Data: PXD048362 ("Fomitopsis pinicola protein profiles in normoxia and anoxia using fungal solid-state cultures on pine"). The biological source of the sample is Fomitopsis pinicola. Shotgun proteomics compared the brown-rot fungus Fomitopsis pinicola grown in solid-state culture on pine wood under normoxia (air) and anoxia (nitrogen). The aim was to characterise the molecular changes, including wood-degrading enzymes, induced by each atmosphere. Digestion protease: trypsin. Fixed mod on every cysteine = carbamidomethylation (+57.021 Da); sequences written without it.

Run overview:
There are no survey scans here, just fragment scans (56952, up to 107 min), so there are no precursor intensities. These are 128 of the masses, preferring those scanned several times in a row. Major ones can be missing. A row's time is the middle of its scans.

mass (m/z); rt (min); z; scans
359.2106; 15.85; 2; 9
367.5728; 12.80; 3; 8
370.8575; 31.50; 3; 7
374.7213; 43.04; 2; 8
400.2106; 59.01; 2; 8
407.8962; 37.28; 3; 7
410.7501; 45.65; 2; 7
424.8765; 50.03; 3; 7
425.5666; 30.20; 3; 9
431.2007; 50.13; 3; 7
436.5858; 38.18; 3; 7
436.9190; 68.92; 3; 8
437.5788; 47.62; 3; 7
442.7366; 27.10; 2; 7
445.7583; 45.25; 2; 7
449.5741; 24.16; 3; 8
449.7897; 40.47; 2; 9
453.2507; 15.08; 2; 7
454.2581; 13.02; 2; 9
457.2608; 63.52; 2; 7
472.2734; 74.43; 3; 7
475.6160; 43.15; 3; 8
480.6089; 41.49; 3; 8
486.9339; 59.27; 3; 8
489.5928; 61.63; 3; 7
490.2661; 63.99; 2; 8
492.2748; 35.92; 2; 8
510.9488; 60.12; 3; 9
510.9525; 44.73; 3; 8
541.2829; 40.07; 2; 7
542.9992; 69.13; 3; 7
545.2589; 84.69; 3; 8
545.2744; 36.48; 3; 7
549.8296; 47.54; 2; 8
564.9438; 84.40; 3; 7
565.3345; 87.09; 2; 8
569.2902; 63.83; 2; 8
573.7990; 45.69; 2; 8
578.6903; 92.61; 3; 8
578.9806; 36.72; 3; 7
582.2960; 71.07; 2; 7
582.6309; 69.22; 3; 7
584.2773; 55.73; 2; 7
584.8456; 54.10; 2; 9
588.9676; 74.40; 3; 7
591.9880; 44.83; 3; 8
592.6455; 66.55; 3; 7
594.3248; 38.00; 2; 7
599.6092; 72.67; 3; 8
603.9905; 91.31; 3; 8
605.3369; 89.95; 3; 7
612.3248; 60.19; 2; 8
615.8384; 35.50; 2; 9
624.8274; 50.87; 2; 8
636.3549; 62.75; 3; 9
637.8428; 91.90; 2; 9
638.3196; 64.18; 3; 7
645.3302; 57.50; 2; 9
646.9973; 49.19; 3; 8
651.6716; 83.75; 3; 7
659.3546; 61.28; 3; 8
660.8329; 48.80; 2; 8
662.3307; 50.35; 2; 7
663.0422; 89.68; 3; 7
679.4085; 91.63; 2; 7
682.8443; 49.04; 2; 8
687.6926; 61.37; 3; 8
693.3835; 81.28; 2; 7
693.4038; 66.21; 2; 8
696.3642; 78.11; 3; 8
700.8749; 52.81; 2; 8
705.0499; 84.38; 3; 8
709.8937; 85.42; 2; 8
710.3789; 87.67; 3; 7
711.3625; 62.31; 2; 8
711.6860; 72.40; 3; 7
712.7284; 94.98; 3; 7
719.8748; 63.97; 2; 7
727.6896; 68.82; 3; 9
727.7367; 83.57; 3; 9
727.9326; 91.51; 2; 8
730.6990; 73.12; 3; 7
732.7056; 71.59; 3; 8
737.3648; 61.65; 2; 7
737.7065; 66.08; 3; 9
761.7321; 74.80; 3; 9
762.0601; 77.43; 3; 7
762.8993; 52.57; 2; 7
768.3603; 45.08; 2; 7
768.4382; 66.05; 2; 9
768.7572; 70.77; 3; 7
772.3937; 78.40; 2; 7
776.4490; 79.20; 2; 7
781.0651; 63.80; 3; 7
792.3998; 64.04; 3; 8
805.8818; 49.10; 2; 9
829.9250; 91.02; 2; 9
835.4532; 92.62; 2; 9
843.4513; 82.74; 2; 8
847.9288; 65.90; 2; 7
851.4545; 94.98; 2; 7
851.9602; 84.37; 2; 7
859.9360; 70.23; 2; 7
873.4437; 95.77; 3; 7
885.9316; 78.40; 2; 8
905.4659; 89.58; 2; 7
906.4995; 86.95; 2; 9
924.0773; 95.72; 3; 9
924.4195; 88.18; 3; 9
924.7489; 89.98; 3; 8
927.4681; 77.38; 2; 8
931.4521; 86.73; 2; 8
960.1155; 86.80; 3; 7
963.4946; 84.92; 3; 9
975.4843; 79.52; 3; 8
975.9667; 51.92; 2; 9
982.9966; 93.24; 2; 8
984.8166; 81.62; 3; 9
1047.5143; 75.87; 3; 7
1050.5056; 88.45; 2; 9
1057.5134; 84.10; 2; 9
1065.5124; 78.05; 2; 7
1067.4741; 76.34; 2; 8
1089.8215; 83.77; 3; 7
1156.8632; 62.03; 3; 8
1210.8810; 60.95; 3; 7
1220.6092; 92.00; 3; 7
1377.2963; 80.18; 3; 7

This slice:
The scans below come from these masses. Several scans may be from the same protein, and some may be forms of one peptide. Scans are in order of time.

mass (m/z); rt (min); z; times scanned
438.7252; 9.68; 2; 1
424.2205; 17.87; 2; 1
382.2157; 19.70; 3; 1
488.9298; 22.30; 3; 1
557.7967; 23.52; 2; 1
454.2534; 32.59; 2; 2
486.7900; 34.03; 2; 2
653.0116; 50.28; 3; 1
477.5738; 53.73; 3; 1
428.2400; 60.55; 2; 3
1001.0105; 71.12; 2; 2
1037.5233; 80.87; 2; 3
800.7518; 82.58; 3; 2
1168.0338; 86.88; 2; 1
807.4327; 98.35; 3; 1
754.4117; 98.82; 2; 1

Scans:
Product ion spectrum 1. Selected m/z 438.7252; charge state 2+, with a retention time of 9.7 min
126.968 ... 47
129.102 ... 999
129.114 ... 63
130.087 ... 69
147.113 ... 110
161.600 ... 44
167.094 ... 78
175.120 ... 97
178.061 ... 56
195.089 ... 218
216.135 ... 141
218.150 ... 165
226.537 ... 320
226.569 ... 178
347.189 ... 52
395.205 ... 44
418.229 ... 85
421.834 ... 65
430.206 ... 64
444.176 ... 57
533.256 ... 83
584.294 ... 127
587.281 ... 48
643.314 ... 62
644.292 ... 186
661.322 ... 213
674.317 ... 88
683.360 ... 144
ID: SKQDAEAK [near certain]
Source protein: protein kinase C (FOMPIDRAFT_1112130, S8EJ91, Fomitopsis schrenkii)
Fragment matches:
129.10	y1-H2O
661.32	y6
644.29	y6-NH3
218.15	y2
216.14	b2
147.11	y1
418.23	y4
533.26	y5
130.09	y1-NH3
444.18	int QDAE
347.19	y3
395.21	y7^2

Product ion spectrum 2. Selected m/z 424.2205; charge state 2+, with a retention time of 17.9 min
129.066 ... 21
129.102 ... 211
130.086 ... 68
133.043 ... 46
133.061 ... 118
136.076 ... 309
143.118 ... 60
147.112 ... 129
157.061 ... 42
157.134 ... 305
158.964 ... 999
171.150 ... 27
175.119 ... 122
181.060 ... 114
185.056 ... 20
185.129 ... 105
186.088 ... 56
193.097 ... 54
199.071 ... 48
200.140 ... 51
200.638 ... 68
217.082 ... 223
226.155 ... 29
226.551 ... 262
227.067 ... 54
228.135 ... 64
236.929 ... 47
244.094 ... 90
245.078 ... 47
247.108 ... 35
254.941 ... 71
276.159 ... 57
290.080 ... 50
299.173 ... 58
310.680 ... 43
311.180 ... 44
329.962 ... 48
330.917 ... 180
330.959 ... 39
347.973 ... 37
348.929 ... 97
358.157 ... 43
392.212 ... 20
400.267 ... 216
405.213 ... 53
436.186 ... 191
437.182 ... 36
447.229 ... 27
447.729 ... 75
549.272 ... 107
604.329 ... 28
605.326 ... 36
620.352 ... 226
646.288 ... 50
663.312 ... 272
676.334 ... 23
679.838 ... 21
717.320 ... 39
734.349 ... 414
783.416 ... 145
ID: IANLCEK [near certain]
Source protein: Clathrin heavy chain (FOMPIDRAFT_98027, S8FRR9, Fomitopsis schrenkii)
Fragment matches:
734.35	y6
157.13	a2
663.31	y5
129.10	y1-H2O
436.19	y3
147.11	y1
549.27	y4
185.13	b2
130.09	y1-NH3
299.17	b3
276.16	y2
646.29	y5-NH3
133.04	C(cam) immonium
717.32	y6-NH3

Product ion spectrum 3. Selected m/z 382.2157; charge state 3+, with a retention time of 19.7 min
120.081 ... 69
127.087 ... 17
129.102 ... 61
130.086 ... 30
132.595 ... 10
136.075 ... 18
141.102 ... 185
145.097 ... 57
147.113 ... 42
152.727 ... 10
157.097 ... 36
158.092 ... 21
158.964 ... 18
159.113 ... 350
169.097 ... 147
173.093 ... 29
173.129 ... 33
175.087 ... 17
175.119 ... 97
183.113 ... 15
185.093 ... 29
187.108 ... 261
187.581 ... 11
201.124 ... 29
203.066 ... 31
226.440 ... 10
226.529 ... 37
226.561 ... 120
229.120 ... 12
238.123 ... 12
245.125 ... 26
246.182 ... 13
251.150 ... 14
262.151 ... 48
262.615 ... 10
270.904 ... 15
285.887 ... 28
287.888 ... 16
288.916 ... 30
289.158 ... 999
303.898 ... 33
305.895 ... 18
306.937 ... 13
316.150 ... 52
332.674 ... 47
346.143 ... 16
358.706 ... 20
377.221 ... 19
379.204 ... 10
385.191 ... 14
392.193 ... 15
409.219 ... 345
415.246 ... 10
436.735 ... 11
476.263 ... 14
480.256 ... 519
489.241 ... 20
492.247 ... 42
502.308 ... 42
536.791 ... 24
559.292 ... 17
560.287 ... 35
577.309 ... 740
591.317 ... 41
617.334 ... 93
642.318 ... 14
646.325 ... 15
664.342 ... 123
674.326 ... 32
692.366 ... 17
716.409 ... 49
ID: ISDLVDAQRK [very likely]
Source protein: protein kinase C (FOMPIDRAFT_1112130, S8EJ91, Fomitopsis schrenkii)
Fragment matches:
617.33	y5
129.10	y1-H2O
316.15	b3
716.41	y6
502.31	y4
147.11	y1
173.13	a2
130.09	y1-NH3
201.12	b2
358.71	y6^2
183.11	b2-H2O
415.25	y7^2

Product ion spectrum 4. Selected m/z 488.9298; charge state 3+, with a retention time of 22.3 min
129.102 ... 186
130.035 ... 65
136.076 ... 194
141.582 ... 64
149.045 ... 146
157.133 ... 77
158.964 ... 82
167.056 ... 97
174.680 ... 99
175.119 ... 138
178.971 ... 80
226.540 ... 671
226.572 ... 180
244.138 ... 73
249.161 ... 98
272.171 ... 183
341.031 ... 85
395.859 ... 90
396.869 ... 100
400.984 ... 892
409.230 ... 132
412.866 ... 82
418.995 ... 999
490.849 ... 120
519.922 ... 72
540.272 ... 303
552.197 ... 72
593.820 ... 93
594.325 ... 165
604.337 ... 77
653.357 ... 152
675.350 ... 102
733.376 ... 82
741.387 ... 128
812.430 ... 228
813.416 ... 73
ID: RPITADSAIMHPR [near certain]
Source protein: Clathrin heavy chain (FOMPIDRAFT_98027, S8FRR9, Fomitopsis schrenkii)
Fragment matches:
540.27	y4
812.43	b8
272.17	y2
653.36	y5
175.12	y1
409.23	y3
741.39	b7

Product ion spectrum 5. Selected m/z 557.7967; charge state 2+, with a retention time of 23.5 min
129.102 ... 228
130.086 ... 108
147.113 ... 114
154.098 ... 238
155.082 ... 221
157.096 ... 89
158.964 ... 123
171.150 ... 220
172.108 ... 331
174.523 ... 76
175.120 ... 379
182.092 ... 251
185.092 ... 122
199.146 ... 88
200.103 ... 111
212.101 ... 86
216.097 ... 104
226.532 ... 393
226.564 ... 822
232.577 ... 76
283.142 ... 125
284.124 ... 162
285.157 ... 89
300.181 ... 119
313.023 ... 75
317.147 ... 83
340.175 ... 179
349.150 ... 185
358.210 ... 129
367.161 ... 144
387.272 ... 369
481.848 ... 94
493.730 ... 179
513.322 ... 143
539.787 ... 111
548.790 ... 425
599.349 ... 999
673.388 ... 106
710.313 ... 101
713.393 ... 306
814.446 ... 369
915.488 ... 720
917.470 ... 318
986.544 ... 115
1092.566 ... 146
ID: QATTNPDVLR [near certain]
Source protein: protein kinase C (FOMPIDRAFT_1112130, S8EJ91, Fomitopsis schrenkii)
Fragment matches:
599.35	y5
915.49	y8
548.79	p-H2O^2
175.12	y1
387.27	y3
814.45	y7
172.11	a2
713.39	y6
182.09	b2-H2O
284.12	b3-NH3
283.14	b3-H2O
300.18	y5^2
986.54	y9
200.10	b2
216.10	int TN
710.31	b7-H2O
317.15	int TTN

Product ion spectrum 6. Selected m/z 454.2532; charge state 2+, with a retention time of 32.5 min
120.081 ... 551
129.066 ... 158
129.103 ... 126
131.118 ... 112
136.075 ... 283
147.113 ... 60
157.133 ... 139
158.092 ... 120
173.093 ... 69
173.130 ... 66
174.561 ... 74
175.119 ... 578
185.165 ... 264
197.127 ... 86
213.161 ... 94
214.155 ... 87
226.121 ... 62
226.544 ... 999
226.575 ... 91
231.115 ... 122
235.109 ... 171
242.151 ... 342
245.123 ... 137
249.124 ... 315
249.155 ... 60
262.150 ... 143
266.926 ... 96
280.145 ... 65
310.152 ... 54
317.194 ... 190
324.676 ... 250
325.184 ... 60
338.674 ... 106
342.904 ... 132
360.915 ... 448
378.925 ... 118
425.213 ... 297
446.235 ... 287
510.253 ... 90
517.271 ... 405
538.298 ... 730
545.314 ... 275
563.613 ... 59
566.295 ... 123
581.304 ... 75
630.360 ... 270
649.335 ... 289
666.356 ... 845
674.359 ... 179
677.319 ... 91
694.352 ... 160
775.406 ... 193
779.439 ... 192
ID: GAIQLYSR [near certain]
Source protein: Clathrin heavy chain (FOMPIDRAFT_98027, S8FRR9, Fomitopsis schrenkii)
Fragment matches:
666.36	y5
538.30	y4
175.12	y1
242.15	b3
425.21	y3
649.34	y5-NH3
136.08	Y immonium
324.68	y5-H2O^2
779.44	y6
129.07	b2
262.15	y2
245.12	y2-NH3
158.09	y1-NH3
214.16	a3

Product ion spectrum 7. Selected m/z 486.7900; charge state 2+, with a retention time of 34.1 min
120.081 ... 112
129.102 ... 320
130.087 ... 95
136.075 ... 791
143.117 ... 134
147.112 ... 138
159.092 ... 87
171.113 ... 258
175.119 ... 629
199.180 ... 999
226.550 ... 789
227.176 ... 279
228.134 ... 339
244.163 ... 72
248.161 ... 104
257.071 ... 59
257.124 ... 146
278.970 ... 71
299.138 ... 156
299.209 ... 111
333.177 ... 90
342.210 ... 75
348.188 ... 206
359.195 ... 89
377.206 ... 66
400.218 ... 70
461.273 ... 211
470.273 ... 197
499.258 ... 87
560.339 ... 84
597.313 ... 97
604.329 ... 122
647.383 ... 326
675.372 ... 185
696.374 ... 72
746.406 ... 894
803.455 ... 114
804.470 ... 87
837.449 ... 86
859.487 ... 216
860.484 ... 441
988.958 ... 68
ID: LLAANLETK [near certain]
Source protein: BD-FAE-like domain-containing protein (FOMPIDRAFT_1022891, S8FLJ5, Fomitopsis schrenkii)
Fragment matches:
199.18	a2
746.41	y7
129.10	y1-H2O
227.18	b2
859.49	y8
675.37	y6
257.12	int AAN
147.11	y1
604.33	y5
248.16	y2
130.09	y1-NH3
359.20	y3-H2O
377.21	y3

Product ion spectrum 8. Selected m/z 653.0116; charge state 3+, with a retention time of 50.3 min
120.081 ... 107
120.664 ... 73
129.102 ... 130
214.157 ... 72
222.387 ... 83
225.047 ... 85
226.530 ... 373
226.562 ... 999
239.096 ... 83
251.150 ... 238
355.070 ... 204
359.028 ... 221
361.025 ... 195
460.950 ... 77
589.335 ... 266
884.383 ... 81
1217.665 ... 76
ID: LHIVEIDHQAPDPPFTK [toss-up]
Source protein: Clathrin heavy chain (FOMPIDRAFT_98027, S8FRR9, Fomitopsis schrenkii), if the peptide is right
Fragment matches:
589.34	y5
251.15	b2
129.10	y1-H2O
120.08	F immonium

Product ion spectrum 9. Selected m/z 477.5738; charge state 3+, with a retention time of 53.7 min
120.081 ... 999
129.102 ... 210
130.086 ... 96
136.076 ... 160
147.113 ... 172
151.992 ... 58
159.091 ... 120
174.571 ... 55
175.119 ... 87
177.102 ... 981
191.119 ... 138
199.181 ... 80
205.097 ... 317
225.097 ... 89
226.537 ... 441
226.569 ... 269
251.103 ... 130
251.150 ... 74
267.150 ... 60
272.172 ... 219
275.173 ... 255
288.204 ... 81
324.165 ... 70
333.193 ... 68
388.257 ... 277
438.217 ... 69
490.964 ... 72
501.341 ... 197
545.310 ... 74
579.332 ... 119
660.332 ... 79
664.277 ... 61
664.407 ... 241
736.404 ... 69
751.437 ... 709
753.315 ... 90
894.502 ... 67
ID: SHVNAEDVVFWK [near certain]
Source protein: Clathrin heavy chain (FOMPIDRAFT_98027, S8FRR9, Fomitopsis schrenkii)
Fragment matches:
120.08	F immonium
129.10	y1-H2O
147.11	y1
159.09	W immonium
579.33	y4
130.09	y1-NH3
753.32	b7
225.10	b2
324.17	b3
438.22	b4
333.19	y2
Apparently also in the isolation window: GFSYIIGAK (2+, m/z 478.27): b2 205.10, y3 275.17, y4 388.26, y5 501.34, y6 664.41, y7 751.44

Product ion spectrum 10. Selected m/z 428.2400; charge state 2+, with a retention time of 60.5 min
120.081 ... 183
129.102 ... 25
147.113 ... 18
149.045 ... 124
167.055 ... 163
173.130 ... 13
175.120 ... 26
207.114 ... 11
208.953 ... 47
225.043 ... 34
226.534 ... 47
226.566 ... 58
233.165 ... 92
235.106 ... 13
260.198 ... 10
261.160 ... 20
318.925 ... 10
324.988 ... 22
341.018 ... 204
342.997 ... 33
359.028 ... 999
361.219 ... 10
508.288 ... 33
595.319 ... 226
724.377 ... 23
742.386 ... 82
ID: LFSFSVR [very likely]
Source protein: Clathrin heavy chain (FOMPIDRAFT_98027, S8FRR9, Fomitopsis schrenkii)
Fragment matches:
595.32	y5
120.08	F immonium
233.17	a2
742.39	y6
508.29	y4
175.12	y1
724.38	y6-H2O
261.16	b2
361.22	y3

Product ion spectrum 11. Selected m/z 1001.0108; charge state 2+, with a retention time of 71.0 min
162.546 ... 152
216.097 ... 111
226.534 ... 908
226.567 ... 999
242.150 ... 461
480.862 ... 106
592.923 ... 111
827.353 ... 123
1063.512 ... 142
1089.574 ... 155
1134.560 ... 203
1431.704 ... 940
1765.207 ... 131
ID: IQLSQPEAAESLTTDLER [toss-up]
Source protein: protein kinase C (FOMPIDRAFT_1112130, S8EJ91, Fomitopsis schrenkii), if the peptide is right
Fragment matches:
1431.70	y13
242.15	b2
1134.56	y10
1063.51	y9

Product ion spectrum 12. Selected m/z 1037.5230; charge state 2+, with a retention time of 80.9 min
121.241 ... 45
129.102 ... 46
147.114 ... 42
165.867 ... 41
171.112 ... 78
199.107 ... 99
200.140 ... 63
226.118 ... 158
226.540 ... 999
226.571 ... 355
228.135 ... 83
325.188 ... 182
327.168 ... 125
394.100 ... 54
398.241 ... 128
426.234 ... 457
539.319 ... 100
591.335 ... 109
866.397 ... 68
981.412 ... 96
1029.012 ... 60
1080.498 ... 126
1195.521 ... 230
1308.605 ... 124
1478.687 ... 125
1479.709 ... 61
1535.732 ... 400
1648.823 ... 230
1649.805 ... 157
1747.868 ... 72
ID: TPQVIGGLLDVDCDETTIK [near certain]
Source protein: Clathrin heavy chain (FOMPIDRAFT_98027, S8FRR9, Fomitopsis schrenkii)
Fragment matches:
426.23	b4
1535.73	y14
1648.82	y15
1195.52	y10
325.19	int PQV
226.12	int PQ
398.24	a4
1080.50	y9
327.17	b3
1478.69	y13
1308.61	y11
591.34	y5
539.32	b5
199.11	b2
981.41	y8
228.14	int QV
171.11	a2
1747.87	y16
866.40	y7
200.14	int QV-CO
1029.01	p-NH3^2
129.10	y1-H2O
147.11	y1

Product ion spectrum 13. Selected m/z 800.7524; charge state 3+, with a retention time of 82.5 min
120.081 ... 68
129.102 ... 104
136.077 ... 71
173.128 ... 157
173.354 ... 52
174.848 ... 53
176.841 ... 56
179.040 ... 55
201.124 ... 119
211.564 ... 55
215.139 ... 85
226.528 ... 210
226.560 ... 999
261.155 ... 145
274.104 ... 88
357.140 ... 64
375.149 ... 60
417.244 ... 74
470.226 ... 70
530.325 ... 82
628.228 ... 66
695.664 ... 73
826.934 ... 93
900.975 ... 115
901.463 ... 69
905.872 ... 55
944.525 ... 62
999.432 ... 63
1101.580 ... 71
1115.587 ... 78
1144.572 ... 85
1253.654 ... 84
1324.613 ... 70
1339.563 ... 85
ID: ISGETIFVTAEHEATNGIIGVNK [very likely]
Source protein: Clathrin heavy chain (FOMPIDRAFT_98027, S8FRR9, Fomitopsis schrenkii)
Fragment matches:
173.13	a2
261.16	y2
201.12	b2
129.10	y1-H2O
826.93	y16^2
274.10	int SGE
530.33	y5
1115.59	y11
417.24	y4
470.23	b5-H2O
120.08	F immonium
375.15	int SGET

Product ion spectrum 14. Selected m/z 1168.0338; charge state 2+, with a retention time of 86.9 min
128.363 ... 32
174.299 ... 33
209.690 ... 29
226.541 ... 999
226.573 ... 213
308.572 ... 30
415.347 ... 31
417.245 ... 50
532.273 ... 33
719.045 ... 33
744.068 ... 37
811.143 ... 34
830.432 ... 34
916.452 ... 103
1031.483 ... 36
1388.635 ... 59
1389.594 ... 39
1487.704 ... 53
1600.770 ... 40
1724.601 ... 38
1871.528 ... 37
ID: GAEFAMQLVNNEDGPMVDIER [very likely]
Source protein: Clathrin heavy chain (FOMPIDRAFT_98027, S8FRR9, Fomitopsis schrenkii)
Fragment matches:
916.45	y8
1388.64	y12
1487.70	y13
417.25	y3
1600.77	y14
1031.48	y9
532.27	y4

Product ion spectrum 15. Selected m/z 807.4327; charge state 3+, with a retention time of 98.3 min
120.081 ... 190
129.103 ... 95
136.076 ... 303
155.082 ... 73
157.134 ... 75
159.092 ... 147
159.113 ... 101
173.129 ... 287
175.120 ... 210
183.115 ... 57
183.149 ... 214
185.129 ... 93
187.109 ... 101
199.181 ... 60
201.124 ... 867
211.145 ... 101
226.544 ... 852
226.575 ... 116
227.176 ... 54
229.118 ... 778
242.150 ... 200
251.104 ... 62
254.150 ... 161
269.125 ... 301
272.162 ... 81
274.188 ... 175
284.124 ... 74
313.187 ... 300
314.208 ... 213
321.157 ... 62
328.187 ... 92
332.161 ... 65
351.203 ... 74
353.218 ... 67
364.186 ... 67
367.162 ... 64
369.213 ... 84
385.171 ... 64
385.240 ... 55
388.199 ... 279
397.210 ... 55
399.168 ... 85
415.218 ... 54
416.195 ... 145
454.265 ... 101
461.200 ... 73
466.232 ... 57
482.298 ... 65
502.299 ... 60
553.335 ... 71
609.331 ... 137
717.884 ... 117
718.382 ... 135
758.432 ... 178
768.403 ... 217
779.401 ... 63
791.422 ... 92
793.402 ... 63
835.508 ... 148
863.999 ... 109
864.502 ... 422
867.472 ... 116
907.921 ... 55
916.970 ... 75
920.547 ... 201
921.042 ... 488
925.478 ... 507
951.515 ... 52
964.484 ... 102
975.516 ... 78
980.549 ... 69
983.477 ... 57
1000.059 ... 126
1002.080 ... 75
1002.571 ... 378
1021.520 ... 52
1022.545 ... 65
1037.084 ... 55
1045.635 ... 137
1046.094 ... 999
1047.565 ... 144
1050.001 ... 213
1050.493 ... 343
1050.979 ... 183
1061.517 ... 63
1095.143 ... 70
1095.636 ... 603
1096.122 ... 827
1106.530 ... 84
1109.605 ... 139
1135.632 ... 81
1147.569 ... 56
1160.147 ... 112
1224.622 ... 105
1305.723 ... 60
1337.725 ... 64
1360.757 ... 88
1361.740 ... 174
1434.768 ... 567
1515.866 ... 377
ID: SLLASVPGNFPIDELVHEVEVR [near certain]
Source protein: Clathrin heavy chain (FOMPIDRAFT_98027, S8FRR9, Fomitopsis schrenkii)
Fragment matches:
201.12	b2
1434.77	y12
925.48	y16^2
269.13	int PGN
173.13	a2
768.40	y6
314.21	b3
175.12	y1
120.08	F immonium
274.19	y2
254.15	int VPG
416.20	int PGNF
1109.61	y9
718.38	y12^2 isotope
717.88	y12^2
867.47	y7
1224.62	y10
454.27	b5-H2O
328.19	int VEV
791.42	y13^2
272.16	int LAS
916.97	y16-NH3^2
553.34	b6-H2O
980.55	y8
1337.73	y11
502.30	y4
183.12	b2-H2O
385.24	b4

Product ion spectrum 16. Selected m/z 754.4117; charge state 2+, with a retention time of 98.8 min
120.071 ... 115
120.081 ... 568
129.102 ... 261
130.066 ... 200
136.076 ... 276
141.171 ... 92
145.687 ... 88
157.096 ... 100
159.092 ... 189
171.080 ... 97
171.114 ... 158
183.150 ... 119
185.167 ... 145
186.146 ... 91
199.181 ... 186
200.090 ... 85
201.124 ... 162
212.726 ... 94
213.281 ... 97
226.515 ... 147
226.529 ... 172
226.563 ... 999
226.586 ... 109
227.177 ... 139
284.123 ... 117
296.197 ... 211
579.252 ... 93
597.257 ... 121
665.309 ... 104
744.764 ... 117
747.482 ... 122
ID: VGLDDFNFLAVLGK [toss-up]
Source protein: protein kinase C (FOMPIDRAFT_1112130, S8EJ91, Fomitopsis schrenkii), if the peptide is right
Fragment matches:
120.08	F immonium
129.10	a2
747.48	y7
157.10	b2

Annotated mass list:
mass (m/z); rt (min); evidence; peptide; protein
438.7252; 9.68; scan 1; SKQDAEAK; protein kinase C (S8EJ91)
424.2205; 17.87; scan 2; IANLCEK; Clathrin heavy chain (S8FRR9)
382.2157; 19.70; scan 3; ISDLVDAQRK; protein kinase C (S8EJ91)
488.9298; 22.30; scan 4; RPITADSAIMHPR; Clathrin heavy chain (S8FRR9)
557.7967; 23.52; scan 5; QATTNPDVLR; protein kinase C (S8EJ91)
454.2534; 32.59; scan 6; GAIQLYSR; Clathrin heavy chain (S8FRR9)
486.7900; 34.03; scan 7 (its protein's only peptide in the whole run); LLAANLETK; BD-FAE-like domain-containing protein (S8FLJ5) (rests on one peptide)
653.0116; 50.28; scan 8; LHIVEIDHQAPDPPFTK (uncertain); Clathrin heavy chain (S8FRR9), if the peptide is right
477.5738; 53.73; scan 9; SHVNAEDVVFWK; Clathrin heavy chain (S8FRR9)
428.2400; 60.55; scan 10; LFSFSVR; Clathrin heavy chain (S8FRR9)
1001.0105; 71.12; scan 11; IQLSQPEAAESLTTDLER (uncertain); protein kinase C (S8EJ91), if the peptide is right
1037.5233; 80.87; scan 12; TPQVIGGLLDVDCDETTIK; Clathrin heavy chain (S8FRR9)
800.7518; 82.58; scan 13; ISGETIFVTAEHEATNGIIGVNK; Clathrin heavy chain (S8FRR9)
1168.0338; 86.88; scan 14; GAEFAMQLVNNEDGPMVDIER; Clathrin heavy chain (S8FRR9)
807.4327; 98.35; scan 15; SLLASVPGNFPIDELVHEVEVR; Clathrin heavy chain (S8FRR9)
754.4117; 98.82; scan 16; VGLDDFNFLAVLGK (uncertain); protein kinase C (S8EJ91), if the peptide is right

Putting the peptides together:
- Scans 1, 3 and 5: 3 peptides of protein kinase C (FOMPIDRAFT_1112130, S8EJ91, Fomitopsis schrenkii). These scans cover residues 44-53, 207-214 and 356-365 of its 1114 residues. Scans 11 and 16 may belong here too.
- Scans 2, 4, 6, 9, 10, 12, 13, 14 and 15: 9 peptides of Clathrin heavy chain (FOMPIDRAFT_98027, S8FRR9, Fomitopsis schrenkii). These scans cover residues 64-76, 101-112, 185-192, 221-227, 303-325, 534-554, 619-625 and 818-858 of its 1686 residues. Scan 8 may belong here too.